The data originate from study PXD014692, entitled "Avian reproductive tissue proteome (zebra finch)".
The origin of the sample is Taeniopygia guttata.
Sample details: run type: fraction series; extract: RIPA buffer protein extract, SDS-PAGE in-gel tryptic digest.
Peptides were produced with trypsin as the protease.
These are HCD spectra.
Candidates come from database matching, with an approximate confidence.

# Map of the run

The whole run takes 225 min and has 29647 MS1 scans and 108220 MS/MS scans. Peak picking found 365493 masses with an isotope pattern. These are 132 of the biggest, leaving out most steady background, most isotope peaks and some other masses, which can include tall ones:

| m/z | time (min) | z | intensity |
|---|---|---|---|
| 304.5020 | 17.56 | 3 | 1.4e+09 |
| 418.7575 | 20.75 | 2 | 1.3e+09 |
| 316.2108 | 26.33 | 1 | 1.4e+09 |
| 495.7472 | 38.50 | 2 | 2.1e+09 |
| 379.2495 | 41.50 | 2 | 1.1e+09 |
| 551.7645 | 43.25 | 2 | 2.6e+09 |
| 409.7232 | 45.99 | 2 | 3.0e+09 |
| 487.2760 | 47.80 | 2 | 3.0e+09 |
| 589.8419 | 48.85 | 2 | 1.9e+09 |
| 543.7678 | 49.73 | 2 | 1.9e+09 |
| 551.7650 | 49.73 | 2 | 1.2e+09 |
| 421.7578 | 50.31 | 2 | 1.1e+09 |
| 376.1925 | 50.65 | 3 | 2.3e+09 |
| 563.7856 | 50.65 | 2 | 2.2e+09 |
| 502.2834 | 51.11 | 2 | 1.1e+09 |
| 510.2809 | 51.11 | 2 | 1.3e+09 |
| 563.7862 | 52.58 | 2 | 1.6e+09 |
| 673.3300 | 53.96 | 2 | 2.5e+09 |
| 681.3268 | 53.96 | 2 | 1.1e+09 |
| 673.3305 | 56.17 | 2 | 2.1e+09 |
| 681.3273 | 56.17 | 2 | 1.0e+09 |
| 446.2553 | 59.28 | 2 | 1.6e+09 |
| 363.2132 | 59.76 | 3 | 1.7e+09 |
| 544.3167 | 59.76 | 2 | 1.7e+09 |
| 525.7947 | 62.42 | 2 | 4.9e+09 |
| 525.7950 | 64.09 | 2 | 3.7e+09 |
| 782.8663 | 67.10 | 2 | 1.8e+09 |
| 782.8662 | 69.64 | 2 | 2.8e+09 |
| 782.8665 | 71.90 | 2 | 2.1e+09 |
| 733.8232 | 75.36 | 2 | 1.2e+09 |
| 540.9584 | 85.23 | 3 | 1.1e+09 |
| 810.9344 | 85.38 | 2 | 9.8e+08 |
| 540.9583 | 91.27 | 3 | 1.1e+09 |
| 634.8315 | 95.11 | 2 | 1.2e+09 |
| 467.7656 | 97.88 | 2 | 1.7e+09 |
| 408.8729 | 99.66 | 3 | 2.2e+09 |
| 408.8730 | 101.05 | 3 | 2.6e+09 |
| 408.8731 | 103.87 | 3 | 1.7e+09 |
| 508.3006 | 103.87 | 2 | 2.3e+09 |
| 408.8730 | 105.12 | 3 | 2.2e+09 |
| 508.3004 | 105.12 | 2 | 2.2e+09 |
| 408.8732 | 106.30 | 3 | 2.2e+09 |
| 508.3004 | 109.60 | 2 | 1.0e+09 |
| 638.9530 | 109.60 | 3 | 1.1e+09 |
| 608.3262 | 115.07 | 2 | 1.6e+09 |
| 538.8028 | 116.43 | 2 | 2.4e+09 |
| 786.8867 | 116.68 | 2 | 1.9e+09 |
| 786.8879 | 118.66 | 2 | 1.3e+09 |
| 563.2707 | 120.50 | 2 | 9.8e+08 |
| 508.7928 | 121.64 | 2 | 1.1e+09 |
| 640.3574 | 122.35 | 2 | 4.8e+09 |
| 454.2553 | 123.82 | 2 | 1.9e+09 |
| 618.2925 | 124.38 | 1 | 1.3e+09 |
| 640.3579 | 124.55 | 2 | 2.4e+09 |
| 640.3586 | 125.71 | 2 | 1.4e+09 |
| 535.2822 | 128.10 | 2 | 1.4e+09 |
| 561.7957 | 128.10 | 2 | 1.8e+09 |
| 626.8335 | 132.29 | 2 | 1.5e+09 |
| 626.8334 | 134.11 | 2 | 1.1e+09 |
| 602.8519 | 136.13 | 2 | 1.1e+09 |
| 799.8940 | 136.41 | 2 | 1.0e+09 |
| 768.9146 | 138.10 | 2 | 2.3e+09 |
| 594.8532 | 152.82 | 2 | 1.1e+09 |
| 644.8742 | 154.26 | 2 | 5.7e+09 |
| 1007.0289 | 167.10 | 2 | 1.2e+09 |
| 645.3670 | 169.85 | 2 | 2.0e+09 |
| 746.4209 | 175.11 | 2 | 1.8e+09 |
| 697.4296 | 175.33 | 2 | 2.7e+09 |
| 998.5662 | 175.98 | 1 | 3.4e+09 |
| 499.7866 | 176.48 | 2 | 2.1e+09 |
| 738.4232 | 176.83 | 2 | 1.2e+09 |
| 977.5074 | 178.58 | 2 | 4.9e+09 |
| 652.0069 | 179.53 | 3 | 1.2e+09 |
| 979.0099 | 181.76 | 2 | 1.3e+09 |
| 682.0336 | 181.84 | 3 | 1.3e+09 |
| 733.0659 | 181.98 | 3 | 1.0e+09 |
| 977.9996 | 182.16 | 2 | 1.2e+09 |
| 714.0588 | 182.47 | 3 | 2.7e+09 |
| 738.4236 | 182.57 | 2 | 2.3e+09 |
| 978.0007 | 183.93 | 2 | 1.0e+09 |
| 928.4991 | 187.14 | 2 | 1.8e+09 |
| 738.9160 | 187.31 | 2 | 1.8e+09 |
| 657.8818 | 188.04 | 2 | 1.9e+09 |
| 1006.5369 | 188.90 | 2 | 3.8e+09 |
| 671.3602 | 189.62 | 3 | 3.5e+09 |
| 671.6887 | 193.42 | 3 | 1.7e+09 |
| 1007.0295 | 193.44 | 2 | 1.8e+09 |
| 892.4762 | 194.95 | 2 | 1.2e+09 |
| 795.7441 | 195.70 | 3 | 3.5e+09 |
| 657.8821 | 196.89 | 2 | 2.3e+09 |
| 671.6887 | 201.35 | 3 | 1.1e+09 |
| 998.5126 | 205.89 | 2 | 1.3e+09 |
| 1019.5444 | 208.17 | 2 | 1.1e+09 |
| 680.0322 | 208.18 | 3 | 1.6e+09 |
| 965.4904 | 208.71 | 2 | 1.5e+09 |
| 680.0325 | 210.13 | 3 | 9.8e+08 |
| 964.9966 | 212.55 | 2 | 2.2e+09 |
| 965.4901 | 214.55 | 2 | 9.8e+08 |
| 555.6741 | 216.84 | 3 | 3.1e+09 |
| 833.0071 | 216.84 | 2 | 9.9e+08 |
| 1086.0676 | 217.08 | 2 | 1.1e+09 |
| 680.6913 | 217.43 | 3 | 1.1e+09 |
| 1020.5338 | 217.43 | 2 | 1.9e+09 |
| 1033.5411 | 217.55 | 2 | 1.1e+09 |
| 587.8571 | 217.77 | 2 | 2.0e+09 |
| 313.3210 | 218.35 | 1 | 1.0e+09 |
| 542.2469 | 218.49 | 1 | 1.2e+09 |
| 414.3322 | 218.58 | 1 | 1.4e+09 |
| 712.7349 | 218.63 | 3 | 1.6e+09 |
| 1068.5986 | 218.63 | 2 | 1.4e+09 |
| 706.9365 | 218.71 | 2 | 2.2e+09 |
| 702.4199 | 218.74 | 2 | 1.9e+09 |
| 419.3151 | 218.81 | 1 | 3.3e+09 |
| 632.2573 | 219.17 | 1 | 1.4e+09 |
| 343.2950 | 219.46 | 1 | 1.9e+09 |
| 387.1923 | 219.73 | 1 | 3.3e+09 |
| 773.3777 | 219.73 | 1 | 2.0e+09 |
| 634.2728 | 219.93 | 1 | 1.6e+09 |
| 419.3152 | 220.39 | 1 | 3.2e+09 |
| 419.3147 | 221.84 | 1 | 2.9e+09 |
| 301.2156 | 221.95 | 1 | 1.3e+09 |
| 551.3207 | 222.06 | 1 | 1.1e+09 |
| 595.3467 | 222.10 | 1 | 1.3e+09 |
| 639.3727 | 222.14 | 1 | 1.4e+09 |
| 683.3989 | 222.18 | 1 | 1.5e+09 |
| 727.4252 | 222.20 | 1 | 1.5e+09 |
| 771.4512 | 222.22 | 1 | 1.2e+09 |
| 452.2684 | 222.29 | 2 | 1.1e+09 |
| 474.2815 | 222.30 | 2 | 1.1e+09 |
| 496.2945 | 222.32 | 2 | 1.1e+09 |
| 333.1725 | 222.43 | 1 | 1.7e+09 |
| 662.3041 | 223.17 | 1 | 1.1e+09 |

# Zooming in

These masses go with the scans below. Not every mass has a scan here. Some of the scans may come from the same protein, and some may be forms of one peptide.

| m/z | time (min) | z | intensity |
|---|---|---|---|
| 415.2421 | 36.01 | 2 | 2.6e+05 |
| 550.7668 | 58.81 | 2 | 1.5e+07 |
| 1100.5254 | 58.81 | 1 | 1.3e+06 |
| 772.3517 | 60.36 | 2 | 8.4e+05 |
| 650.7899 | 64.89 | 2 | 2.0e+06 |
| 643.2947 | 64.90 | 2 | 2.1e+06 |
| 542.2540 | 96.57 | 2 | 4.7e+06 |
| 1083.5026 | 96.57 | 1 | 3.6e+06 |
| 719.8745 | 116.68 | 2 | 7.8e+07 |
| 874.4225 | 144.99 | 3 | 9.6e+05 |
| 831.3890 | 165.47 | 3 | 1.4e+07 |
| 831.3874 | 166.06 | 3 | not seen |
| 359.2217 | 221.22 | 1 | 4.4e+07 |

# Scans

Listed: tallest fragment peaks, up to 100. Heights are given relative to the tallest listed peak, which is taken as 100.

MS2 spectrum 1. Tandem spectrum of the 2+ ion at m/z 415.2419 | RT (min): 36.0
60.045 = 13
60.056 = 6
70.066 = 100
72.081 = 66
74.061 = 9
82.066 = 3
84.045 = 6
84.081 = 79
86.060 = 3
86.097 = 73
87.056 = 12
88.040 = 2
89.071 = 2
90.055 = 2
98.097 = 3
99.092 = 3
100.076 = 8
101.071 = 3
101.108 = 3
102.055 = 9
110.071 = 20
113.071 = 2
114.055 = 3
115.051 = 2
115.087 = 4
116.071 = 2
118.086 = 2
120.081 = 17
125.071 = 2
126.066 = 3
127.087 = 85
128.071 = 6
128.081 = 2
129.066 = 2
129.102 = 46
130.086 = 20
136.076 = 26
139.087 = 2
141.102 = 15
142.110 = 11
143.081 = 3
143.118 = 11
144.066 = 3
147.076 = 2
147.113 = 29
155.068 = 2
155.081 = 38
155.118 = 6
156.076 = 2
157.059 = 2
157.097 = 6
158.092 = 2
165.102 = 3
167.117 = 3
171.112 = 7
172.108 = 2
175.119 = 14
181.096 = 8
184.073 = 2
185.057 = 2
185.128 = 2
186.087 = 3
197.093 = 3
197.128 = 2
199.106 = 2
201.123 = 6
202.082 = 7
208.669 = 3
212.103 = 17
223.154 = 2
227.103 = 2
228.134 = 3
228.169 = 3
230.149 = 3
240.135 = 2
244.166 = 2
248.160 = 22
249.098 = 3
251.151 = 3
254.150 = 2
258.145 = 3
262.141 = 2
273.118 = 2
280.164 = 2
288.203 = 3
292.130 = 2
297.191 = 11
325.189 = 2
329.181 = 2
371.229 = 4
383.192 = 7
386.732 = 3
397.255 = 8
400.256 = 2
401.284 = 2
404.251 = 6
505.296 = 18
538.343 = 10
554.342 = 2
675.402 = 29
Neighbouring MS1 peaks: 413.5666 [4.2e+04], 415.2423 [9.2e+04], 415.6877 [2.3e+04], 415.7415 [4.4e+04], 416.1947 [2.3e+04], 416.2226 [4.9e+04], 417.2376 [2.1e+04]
Best match: GPGLTGVTK
Match confidence: 99%
From: Tubulin polymerization promoting protein (TPPP, H0Z8T4)
Labelled peaks:
| m/z | ion |
|---|---|
| 70.07 | Imm-P |
| 127.09 | a2+ |
| 84.08 | Imm-K-NH3 |
| 86.10 | Imm-L/I |
| 72.08 | Imm-V |
| 129.10 | y1-H2O+ |
| 155.08 | b2+ |
| 675.40 | y7+ |
| 147.11 | y1+ |
| 248.16 | y2+ |
| 130.09 | y1-NH3+ |
| 505.30 | y5+ |
| 212.10 | b3+ |
| 297.19 | a4+ |
| 143.12 | GL-CO internal |
| 74.06 | Imm-T |
| 171.11 | GL internal |
| 404.25 | y4+ |
| 201.12 | VT internal |
| 157.10 | GV internal |
| 371.23 | LTGV internal |
| 230.15 | y2-H2O+ |
| 258.15 | TGV internal |
| 101.11 | Imm-K |
| 386.73 | y8++ |
| 240.14 | TGV-H2O internal |
| 329.18 | GLTG internal |
| 325.19 | b4+ |

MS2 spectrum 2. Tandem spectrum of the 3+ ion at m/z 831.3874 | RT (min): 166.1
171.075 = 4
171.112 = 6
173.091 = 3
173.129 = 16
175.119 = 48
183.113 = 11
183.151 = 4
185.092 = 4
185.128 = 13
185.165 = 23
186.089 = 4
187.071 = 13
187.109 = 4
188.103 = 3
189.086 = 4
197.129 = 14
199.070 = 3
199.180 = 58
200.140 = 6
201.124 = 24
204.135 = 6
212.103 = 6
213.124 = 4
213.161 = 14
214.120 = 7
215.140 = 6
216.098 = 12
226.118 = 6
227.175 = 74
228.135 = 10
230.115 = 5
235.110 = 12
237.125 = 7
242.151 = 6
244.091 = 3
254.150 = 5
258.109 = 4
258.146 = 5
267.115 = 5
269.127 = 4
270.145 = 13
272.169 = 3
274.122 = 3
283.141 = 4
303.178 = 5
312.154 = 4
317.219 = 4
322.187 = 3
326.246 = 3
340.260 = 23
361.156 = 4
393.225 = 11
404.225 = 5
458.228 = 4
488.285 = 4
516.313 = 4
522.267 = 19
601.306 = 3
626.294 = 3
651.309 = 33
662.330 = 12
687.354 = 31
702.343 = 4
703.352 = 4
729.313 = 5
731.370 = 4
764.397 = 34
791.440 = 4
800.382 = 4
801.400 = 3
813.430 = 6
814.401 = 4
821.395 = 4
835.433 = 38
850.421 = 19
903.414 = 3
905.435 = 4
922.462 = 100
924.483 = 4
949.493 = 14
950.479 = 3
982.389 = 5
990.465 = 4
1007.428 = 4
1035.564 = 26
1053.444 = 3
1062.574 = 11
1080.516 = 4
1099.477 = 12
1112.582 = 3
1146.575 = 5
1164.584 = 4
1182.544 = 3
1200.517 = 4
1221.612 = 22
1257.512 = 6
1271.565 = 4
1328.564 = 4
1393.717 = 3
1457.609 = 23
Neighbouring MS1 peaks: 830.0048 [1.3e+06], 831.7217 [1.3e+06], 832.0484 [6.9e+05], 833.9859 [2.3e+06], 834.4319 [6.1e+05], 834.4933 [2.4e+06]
Best match: LSSESNSHEGATAGEISALEEAFR
Match confidence: 99%
From: Tubulin polymerization promoting protein (TPPP, H0Z8T4)
Labelled peaks:
| m/z | ion |
|---|---|
| 922.46 | y8+ |
| 175.12 | y1+ |
| 835.43 | y7+ |
| 764.40 | y6+ |
| 651.31 | y5+ |
| 1035.56 | y9+ |
| 201.12 | b2+ |
| 1457.61 | b15+ |
| 1221.61 | y11+ |
| 522.27 | y4+ |
| 173.13 | a2+ |
| 270.15 | b3-H2O+ |
| 185.13 | AL internal |
| 187.07 | EG internal |
| 1099.48 | b11+ |
| 393.23 | y3+ |
| 183.11 | b2-H2O+ |
| 212.10 | GAT-H2O internal |
| 729.31 | b15++ |
| 1146.58 | y10-H2O+ |
| 230.12 | GAT internal |
| 1200.52 | b12+ |
| 1328.56 | b14+ |
| 1271.57 | b13+ |
| 258.11 | EGA internal |
| 905.44 | y8-NH3+ |
| 1164.58 | y10+ |
| 1393.72 | y13+ |
| 322.19 | y2+ |
| 173.09 | AT internal |

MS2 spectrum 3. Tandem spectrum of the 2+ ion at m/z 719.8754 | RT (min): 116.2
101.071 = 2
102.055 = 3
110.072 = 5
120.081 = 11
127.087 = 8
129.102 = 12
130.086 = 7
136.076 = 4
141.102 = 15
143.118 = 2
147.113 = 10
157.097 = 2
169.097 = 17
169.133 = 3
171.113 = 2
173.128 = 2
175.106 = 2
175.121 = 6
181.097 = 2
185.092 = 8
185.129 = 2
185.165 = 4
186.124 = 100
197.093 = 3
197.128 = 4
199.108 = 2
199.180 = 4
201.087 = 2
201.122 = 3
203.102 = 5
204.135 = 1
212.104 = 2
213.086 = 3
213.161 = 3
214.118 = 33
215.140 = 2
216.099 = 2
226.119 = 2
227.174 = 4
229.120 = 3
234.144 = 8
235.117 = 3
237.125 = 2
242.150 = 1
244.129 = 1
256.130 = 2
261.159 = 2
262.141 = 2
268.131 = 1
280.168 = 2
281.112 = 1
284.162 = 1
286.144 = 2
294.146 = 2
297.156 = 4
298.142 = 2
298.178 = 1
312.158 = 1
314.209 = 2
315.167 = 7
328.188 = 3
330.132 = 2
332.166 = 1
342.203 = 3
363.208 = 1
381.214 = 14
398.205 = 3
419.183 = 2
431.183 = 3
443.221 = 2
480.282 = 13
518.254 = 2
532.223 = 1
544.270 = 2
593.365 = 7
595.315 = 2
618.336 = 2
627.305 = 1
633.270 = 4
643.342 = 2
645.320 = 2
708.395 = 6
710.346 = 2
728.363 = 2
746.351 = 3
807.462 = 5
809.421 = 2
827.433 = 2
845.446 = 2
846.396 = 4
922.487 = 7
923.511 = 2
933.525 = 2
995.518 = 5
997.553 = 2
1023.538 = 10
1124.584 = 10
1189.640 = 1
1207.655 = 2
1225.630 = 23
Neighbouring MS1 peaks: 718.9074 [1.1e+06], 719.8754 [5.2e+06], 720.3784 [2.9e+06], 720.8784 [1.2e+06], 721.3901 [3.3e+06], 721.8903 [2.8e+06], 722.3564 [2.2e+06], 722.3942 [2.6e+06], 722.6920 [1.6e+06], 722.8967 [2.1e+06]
Best match: NVTTTDVDIVFSK
Match confidence: 99%
From: Tubulin polymerization promoting protein (TPPP, H0Z8T4)
Labelled peaks:
| m/z | ion |
|---|---|
| 186.12 | a2+ |
| 214.12 | b2+ |
| 1225.63 | y11+ |
| 381.21 | y3+ |
| 480.28 | y4+ |
| 129.10 | y1-H2O+ |
| 120.08 | Imm-F |
| 1023.54 | y9+ |
| 147.11 | y1+ |
| 1124.58 | y10+ |
| 234.14 | y2+ |
| 185.09 | TT-H2O internal |
| 593.37 | y5+ |
| 130.09 | y1-NH3+ |
| 922.49 | y8+ |
| 315.17 | b3+ |
| 708.40 | y6+ |
| 807.46 | y7+ |
| 203.10 | TT internal |
| 297.16 | b3-H2O+ |
| 185.17 | IV-CO internal |
| 197.09 | b2-NH3+ |
| 398.21 | b4-H2O+ |
| 201.12 | VT internal |
| 328.19 | VDI internal |
| 213.16 | IV internal |
| 229.12 | DI internal |
| 175.11 | TT-CO internal |
| 298.14 | b3-NH3+ |
| 330.13 | DVD internal |
| 173.13 | VT-CO internal |

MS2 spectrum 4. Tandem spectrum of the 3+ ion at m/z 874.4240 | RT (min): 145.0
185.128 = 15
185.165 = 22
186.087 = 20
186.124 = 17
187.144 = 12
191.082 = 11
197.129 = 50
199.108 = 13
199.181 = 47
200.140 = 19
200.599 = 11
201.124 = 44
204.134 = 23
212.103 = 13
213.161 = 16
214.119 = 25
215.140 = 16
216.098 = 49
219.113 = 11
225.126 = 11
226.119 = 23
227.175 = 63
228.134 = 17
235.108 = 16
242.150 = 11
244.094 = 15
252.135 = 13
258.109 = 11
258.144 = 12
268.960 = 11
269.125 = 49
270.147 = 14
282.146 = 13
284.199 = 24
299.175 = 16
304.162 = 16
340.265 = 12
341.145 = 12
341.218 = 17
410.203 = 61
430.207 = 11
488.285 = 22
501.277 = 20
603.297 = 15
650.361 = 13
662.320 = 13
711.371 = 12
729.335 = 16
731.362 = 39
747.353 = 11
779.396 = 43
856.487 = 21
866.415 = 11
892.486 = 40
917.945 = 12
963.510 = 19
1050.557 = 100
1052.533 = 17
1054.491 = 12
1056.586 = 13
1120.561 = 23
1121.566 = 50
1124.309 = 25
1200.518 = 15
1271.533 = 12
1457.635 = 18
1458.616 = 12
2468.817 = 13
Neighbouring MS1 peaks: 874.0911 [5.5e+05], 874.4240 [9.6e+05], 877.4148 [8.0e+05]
Best match: LSSESNSHEGATAGEISALEEAFRK isolated at M+1
Match confidence: 90%
From: Tubulin polymerization promoting protein (TPPP, H0Z8T4)
Labelled peaks:
| m/z | ion |
|---|---|
| 1050.56 | y9+ |
| 201.12 | b2+ |
| 779.40 | y6+ |
| 892.49 | y7+ |
| 963.51 | y8+ |
| 1457.64 | b15+ |
| 1200.52 | b12+ |
| 270.15 | b3-H2O+ |
| 650.36 | y5+ |
| 1271.53 | b13+ |
| 258.11 | EGA internal |

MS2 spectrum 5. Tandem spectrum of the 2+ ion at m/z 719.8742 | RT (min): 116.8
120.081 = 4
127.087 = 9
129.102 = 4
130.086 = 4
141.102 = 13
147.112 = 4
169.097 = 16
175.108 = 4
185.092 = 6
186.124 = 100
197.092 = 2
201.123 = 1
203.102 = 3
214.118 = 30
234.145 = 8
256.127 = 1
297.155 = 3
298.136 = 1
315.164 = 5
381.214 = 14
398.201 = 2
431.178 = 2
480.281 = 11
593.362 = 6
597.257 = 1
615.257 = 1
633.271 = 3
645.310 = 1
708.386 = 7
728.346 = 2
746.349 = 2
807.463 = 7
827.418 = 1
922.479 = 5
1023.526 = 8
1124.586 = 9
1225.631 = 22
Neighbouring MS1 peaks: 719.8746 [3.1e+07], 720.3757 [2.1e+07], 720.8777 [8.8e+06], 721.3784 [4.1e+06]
Same precursor as scan 3. Shared peaks include that scan's y4+, y5+, y6+, y7+, y8+, y9+, y10+ and y11+.
Best match: NVTTTDVDIVFSK
Match confidence: 99%
From: Tubulin polymerization promoting protein (TPPP, H0Z8T4)
Labelled peaks:
| m/z | ion |
|---|---|
| 186.12 | a2+ |
| 214.12 | b2+ |
| 1225.63 | y11+ |
| 381.21 | y3+ |
| 480.28 | y4+ |
| 1124.59 | y10+ |
| 234.15 | y2+ |
| 1023.53 | y9+ |
| 708.39 | y6+ |
| 807.46 | y7+ |
| 185.09 | TT-H2O internal |
| 593.36 | y5+ |
| 315.16 | b3+ |
| 922.48 | y8+ |
| 129.10 | y1-H2O+ |
| 120.08 | Imm-F |
| 130.09 | y1-NH3+ |
| 175.11 | TT-CO internal |
| 147.11 | y1+ |
| 203.10 | TT internal |
| 297.16 | b3-H2O+ |
| 431.18 | TDVD internal |
| 398.20 | b4-H2O+ |
| 197.09 | b2-NH3+ |
| 615.26 | b6-NH3+ |
| 201.12 | VT internal |
| 298.14 | b3-NH3+ |

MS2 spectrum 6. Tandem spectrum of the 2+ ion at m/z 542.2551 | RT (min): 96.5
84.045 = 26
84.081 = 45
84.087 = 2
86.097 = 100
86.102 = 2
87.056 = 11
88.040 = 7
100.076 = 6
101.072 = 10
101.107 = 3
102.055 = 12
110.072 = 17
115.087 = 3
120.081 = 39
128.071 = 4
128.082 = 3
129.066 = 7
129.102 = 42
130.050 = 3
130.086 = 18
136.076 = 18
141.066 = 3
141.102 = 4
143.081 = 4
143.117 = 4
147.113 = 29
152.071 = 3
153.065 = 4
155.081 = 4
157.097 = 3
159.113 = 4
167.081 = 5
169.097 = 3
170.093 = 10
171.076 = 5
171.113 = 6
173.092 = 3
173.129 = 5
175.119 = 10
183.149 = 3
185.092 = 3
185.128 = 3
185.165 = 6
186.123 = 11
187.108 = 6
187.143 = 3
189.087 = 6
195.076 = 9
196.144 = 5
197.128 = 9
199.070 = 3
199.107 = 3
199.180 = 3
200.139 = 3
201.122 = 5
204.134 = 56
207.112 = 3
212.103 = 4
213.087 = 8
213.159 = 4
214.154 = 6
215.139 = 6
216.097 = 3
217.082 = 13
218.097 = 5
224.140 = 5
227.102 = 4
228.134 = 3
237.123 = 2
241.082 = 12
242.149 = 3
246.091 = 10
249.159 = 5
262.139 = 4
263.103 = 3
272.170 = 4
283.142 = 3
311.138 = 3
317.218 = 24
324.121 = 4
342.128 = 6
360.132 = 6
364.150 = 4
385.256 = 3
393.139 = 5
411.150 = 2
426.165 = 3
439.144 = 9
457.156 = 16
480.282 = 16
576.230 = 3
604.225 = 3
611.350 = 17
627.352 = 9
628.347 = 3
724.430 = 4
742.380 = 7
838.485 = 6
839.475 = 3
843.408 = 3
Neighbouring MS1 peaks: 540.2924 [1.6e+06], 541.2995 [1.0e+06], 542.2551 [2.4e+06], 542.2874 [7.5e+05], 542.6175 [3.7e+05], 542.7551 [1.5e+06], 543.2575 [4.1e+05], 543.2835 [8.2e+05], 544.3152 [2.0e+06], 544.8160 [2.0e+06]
Best match: (-17.03)-QETDFYLGK
Match confidence: 99%
From: Large ribosomal subunit protein eL33 (RPL35A, H0ZHC7)
Labelled peaks:
| m/z | ion |
|---|---|
| 86.10 | Imm-L/I |
| 204.13 | y2+ |
| 84.08 | Imm-K-NH3 |
| 129.10 | y1-H2O+ |
| 120.08 | Imm-F |
| 147.11 | y1+ |
| 84.05 | a1+ |
| 317.22 | y3+ |
| 136.08 | Imm-Y |
| 130.09 | y1-NH3+ |
| 457.16 | b4+ |
| 480.28 | y4+ |
| 217.08 | TD internal |
| 102.06 | Imm-E |
| 241.08 | b2+ |
| 186.12 | y2-H2O+ |
| 101.07 | Imm-Q |
| 627.35 | y5+ |
| 439.14 | b4-H2O+ |
| 213.09 | a2+ |
| 88.04 | Imm-D |
| 742.38 | y6+ |
| 189.09 | TD-CO internal |
| 187.11 | y2-NH3+ |
| 171.11 | LG internal |
| 342.13 | b3+ |
| 143.12 | LG-CO internal |
| 364.15 | TDF internal |
| 324.12 | b3-H2O+ |
| 283.14 | FY-CO internal |
| 311.14 | FY internal |
| 199.07 | TD-H2O internal |
| 263.10 | DF internal |
| 101.11 | Imm-K |
| 604.23 | b5+ |
| 576.23 | a5+ |
| 426.17 | DFY internal |

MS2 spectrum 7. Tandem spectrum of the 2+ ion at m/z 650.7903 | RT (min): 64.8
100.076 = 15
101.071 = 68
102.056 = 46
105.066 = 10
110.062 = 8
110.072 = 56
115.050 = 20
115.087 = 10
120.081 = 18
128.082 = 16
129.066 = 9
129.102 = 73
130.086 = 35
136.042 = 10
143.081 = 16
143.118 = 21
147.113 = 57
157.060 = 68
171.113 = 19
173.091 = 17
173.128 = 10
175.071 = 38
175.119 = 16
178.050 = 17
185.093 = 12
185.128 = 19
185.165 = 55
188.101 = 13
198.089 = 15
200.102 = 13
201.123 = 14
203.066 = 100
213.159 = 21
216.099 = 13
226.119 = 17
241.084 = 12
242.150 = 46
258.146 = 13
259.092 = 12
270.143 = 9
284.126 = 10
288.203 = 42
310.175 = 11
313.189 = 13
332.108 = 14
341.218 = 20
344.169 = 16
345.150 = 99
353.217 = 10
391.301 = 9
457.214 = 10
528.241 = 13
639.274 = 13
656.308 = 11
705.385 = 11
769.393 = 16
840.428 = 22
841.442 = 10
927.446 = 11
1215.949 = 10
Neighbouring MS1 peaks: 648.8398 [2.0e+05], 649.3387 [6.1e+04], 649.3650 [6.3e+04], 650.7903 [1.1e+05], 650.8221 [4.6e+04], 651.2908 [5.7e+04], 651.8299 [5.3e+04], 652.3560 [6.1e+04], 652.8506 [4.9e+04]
Best match: SDEEALQAM(+15.99)YK
Match confidence: 99%
From: Tubulin polymerization promoting protein (TPPP, H0Z8T4)
Labelled peaks:
| m/z | ion |
|---|---|
| 203.07 | b2+ |
| 129.10 | y1-H2O+ |
| 101.07 | Imm-Q |
| 147.11 | y1+ |
| 102.06 | Imm-E |
| 175.07 | a2+ |
| 130.09 | y1-NH3+ |
| 840.43 | y7+ |
| 769.39 | y6+ |
| 332.11 | b3+ |
| 528.24 | y4+ |
| 639.27 | y5-NH3+ |
| 313.19 | ALQ internal |
| 310.18 | y2+ |
| 656.31 | y5+ |
| 457.21 | y3+ |

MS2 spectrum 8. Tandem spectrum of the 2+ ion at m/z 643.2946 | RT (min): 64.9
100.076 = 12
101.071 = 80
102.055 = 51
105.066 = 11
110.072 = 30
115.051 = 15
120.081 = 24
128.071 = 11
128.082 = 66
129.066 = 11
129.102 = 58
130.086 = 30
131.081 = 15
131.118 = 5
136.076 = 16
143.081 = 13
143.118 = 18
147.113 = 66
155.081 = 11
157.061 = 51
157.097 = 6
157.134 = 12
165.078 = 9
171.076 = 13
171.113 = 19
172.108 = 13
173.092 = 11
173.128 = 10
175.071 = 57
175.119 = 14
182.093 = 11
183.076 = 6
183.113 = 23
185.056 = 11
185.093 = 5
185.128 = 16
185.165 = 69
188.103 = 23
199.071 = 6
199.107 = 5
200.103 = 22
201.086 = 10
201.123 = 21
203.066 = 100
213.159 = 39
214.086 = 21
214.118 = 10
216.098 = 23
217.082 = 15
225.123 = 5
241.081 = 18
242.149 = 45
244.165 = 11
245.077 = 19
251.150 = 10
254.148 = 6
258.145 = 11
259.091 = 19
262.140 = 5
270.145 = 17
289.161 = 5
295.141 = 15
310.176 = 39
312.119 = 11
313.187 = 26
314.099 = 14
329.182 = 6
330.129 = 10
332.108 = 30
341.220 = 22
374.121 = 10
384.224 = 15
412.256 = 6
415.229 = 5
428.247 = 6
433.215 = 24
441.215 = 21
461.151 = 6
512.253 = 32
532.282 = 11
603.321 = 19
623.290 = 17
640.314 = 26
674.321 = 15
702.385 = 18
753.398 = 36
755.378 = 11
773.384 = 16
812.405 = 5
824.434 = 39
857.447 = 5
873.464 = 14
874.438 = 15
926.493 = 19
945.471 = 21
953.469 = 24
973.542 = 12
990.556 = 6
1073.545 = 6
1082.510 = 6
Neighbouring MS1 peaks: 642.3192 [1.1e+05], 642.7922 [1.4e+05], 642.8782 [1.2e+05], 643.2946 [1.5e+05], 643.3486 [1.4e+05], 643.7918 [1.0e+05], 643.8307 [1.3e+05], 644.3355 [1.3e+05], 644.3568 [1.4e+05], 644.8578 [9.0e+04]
Best match: SDEEALQAMYK isolated at M+1
Match confidence: 99%
From: Tubulin polymerization promoting protein (TPPP, H0Z8T4)
Labelled peaks:
| m/z | ion |
|---|---|
| 203.07 | b2+ |
| 101.07 | Imm-Q |
| 147.11 | y1+ |
| 129.10 | y1-H2O+ |
| 175.07 | a2+ |
| 102.06 | Imm-E |
| 824.43 | y7+ |
| 310.18 | y2+ |
| 753.40 | y6+ |
| 512.25 | y4+ |
| 130.09 | y1-NH3+ |
| 332.11 | b3+ |
| 313.19 | ALQ internal |
| 640.31 | y5+ |
| 953.47 | y8+ |
| 441.22 | y3+ |
| 623.29 | y5-NH3+ |
| 136.08 | Imm-Y |
| 384.22 | ALQA internal |
| 314.10 | b3-H2O+ |
| 312.12 | EEA-H2O internal |
| 185.06 | b2-H2O+ |
| 374.12 | DEE internal |
| 330.13 | EEA internal |
| 1082.51 | y9+ |
| 461.15 | b4+ |

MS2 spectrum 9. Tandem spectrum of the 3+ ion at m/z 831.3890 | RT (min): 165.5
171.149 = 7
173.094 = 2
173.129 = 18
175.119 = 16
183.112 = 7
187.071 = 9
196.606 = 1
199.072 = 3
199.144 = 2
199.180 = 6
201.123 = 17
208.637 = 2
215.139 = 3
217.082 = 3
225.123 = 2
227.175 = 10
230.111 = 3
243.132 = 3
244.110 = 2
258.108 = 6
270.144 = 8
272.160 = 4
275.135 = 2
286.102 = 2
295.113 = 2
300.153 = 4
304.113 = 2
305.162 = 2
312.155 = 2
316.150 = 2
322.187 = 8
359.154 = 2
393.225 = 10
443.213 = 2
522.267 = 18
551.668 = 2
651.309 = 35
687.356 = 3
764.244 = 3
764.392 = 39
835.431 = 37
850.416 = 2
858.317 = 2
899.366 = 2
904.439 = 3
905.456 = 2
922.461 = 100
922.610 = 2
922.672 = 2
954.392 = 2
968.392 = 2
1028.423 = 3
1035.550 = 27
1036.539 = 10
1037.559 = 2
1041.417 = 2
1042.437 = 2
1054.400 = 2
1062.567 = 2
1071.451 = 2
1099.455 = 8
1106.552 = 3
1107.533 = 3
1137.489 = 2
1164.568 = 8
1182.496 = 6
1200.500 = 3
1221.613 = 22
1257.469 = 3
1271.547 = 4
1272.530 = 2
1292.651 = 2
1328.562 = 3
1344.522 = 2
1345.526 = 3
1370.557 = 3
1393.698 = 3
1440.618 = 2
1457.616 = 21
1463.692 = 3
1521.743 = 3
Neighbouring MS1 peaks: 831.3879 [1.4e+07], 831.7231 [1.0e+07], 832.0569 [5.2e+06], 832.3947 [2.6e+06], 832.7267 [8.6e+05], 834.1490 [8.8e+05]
The same precursor as scan 2. The peaks in common include that scan's y4+, y5+, y6+, y7+, y8+, y9+, y11+ and y13+.
Best match: LSSESNSHEGATAGEISALEEAFR
Match confidence: 99%
From: Tubulin polymerization promoting protein (TPPP, H0Z8T4)
Labelled peaks:
| m/z | ion |
|---|---|
| 922.46 | y8+ |
| 764.39 | y6+ |
| 835.43 | y7+ |
| 651.31 | y5+ |
| 1035.55 | y9+ |
| 1221.61 | y11+ |
| 1457.62 | b15+ |
| 173.13 | a2+ |
| 522.27 | y4+ |
| 201.12 | b2+ |
| 175.12 | y1+ |
| 393.23 | y3+ |
| 187.07 | EG internal |
| 270.14 | b3-H2O+ |
| 322.19 | y2+ |
| 1099.46 | b11+ |
| 183.11 | b2-H2O+ |
| 258.11 | EGA internal |
| 1182.50 | b12-H2O+ |
| 272.16 | ISA internal |
| 1271.55 | b13+ |
| 300.15 | GEI internal |
| 1521.74 | y15+ |
| 215.14 | EI-CO internal |
| 1328.56 | b14+ |
| 217.08 | SE internal |
| 243.13 | EI internal |
| 1200.50 | b12+ |
| 199.07 | SE-H2O internal |
| 230.11 | GAT internal |
| 1028.42 | b10+ |
| 1393.70 | y13+ |
| 954.39 | b9-NH3+ |
| 1292.65 | y12+ |
| 443.21 | ALEE internal |
| 225.12 | EI-H2O internal |
| 304.11 | SSE internal |
| 286.10 | SSE-H2O internal |
| 305.16 | y2-NH3+ |
| 173.09 | AT internal |
| 359.15 | EGAT internal |

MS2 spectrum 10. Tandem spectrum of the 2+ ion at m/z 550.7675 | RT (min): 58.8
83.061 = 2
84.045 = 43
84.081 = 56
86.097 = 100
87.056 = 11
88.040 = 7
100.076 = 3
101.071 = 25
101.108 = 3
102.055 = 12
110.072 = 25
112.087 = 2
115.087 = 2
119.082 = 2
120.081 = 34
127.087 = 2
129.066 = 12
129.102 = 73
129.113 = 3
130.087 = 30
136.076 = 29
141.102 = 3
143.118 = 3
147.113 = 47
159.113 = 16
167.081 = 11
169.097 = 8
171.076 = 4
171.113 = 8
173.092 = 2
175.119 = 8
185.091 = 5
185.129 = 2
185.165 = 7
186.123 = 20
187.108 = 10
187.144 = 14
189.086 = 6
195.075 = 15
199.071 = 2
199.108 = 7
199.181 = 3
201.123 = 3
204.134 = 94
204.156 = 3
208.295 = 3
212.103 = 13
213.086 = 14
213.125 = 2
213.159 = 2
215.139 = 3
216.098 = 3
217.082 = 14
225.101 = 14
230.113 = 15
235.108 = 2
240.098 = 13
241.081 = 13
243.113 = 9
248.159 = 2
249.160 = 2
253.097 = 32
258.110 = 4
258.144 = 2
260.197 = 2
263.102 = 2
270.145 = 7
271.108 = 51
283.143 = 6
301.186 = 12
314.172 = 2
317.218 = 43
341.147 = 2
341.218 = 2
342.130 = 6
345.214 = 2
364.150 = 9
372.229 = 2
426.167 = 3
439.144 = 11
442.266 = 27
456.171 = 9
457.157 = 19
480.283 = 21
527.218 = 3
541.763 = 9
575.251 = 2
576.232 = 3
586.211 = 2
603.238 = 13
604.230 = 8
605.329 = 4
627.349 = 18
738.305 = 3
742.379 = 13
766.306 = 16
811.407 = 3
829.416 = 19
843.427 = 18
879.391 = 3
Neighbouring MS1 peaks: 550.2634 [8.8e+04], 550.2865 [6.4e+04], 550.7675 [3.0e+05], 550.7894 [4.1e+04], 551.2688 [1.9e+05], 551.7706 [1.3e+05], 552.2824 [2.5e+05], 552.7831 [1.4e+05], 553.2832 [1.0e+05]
Relative to scan 6, the neutral mass is about 17.02 Da heavier. The peaks in common include scan 6's y1+, y2+, y3+, y4+, y5+ and y6+. Moved by the same mass: that scan's b2+ to 258.11.
Best match: QETDFYLGK
Match confidence: 99%
From: Large ribosomal subunit protein eL33 (RPL35A, H0ZHC7)
Labelled peaks:
| m/z | ion |
|---|---|
| 86.10 | Imm-L/I |
| 204.13 | y2+ |
| 129.10 | y1-H2O+ |
| 84.08 | Imm-K-NH3 |
| 147.11 | y1+ |
| 84.05 | Imm-E-H2O |
| 317.22 | y3+ |
| 120.08 | Imm-F |
| 130.09 | y1-NH3+ |
| 136.08 | Imm-Y |
| 101.07 | a1+ |
| 480.28 | y4+ |
| 186.12 | y2-H2O+ |
| 457.16 | b4-NH3+ |
| 627.35 | y5+ |
| 843.43 | y7+ |
| 766.31 | b6-H2O+ |
| 230.11 | a2+ |
| 217.08 | TD internal |
| 241.08 | b2-NH3+ |
| 240.10 | b2-H2O+ |
| 742.38 | y6+ |
| 603.24 | b5-H2O+ |
| 102.06 | Imm-E |
| 187.11 | y2-NH3+ |
| 364.15 | TDF internal |
| 541.76 | precursor-H2O++ |
| 456.17 | b4-H2O+ |
| 171.11 | LG internal |
| 604.23 | b5-NH3+ |
| 88.04 | Imm-D |
| 342.13 | b3-NH3+ |
| 189.09 | TD-CO internal |
| 258.11 | b2+ |
| 101.11 | Imm-K |
| 879.39 | b7-H2O+ |
| 527.22 | TDFY internal |
| 143.12 | LG-CO internal |
| 426.17 | DFY internal |
| 263.10 | DF internal |
| 341.15 | b3-H2O+ |
| 199.07 | TD-H2O internal |
| 235.11 | DF-CO internal |

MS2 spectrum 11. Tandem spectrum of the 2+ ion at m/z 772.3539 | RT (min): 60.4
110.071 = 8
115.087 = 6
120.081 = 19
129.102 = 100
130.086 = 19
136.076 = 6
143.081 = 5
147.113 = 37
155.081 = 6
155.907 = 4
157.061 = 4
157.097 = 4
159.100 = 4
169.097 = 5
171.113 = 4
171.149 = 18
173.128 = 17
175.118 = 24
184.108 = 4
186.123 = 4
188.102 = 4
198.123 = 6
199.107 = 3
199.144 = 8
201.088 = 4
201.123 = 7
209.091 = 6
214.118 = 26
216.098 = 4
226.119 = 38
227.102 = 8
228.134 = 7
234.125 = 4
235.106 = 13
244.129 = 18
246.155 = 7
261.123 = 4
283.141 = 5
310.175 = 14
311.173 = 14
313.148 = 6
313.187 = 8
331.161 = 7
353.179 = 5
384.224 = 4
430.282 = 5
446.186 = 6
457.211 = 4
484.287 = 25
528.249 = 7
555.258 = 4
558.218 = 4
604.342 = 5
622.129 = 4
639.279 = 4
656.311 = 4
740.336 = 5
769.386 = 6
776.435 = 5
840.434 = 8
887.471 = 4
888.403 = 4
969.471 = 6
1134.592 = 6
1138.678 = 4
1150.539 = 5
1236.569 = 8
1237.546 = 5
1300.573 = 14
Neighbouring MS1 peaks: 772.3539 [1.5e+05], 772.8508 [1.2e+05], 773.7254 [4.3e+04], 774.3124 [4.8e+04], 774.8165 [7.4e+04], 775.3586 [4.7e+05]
Compared with scan 7, this peptide measures about 243.13 Da heavier. The peaks in common include scan 7's y1+, y2+, y3+, y4+, y5+, y6+ and y7+. Moved by the same mass: scan 7's b2+ to 446.19 (b4+ here).
Best match: DKSDEEALQAM(+15.99)YK
Match confidence: 99%
From: Tubulin polymerization promoting protein (TPPP, H0Z8T4)
Labelled peaks:
| m/z | ion |
|---|---|
| 129.10 | y1-H2O+ |
| 226.12 | b2-H2O+ |
| 147.11 | y1+ |
| 130.09 | y1-NH3+ |
| 244.13 | b2+ |
| 1300.57 | y11+ |
| 310.18 | y2+ |
| 313.19 | ALQ internal |
| 840.43 | y7+ |
| 1236.57 | y11-CH4SO+ |
| 227.10 | b2-NH3+ |
| 331.16 | b3+ |
| 528.25 | y4+ |
| 136.08 | Imm-Y |
| 769.39 | y6+ |
| 313.15 | b3-H2O+ |
| 969.47 | y8+ |
| 446.19 | b4+ |
| 776.44 | y7-CH4SO+ |
| 656.31 | y5+ |
| 639.28 | y5-NH3+ |
| 384.22 | ALQA internal |
| 888.40 | b8+ |
| 457.21 | y3+ |

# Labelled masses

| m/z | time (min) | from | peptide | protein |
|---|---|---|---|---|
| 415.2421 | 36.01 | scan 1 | GPGLTGVTK | TPPP |
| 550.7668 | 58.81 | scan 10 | QETDFYLGK | RPL35A |
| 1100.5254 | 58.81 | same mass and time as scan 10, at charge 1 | QETDFYLGK | RPL35A |
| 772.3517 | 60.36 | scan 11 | DKSDEEALQAM(+15.99)YK | TPPP |
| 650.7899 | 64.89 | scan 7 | SDEEALQAM(+15.99)YK | TPPP |
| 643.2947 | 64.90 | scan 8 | SDEEALQAMYK isolated at M+1 | TPPP |
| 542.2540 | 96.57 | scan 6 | (-17.03)-QETDFYLGK | RPL35A |
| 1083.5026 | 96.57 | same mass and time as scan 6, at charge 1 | (-17.03)-QETDFYLGK | RPL35A |
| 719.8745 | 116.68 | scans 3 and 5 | NVTTTDVDIVFSK | TPPP |
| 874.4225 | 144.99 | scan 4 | LSSESNSHEGATAGEISALEEAFRK isolated at M+1 | TPPP |
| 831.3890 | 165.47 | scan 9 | LSSESNSHEGATAGEISALEEAFR | TPPP |
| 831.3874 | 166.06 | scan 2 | LSSESNSHEGATAGEISALEEAFR | TPPP |
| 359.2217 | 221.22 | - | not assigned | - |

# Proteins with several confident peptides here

- Scans 1, 2, 3, 4, 5, 7, 8, 9 and 11: 6 peptides of Tubulin polymerization promoting protein (TPPP, H0Z8T4). These scans cover residues 24-48, 81-93, 121-133 and 139-147 of its 223 residues.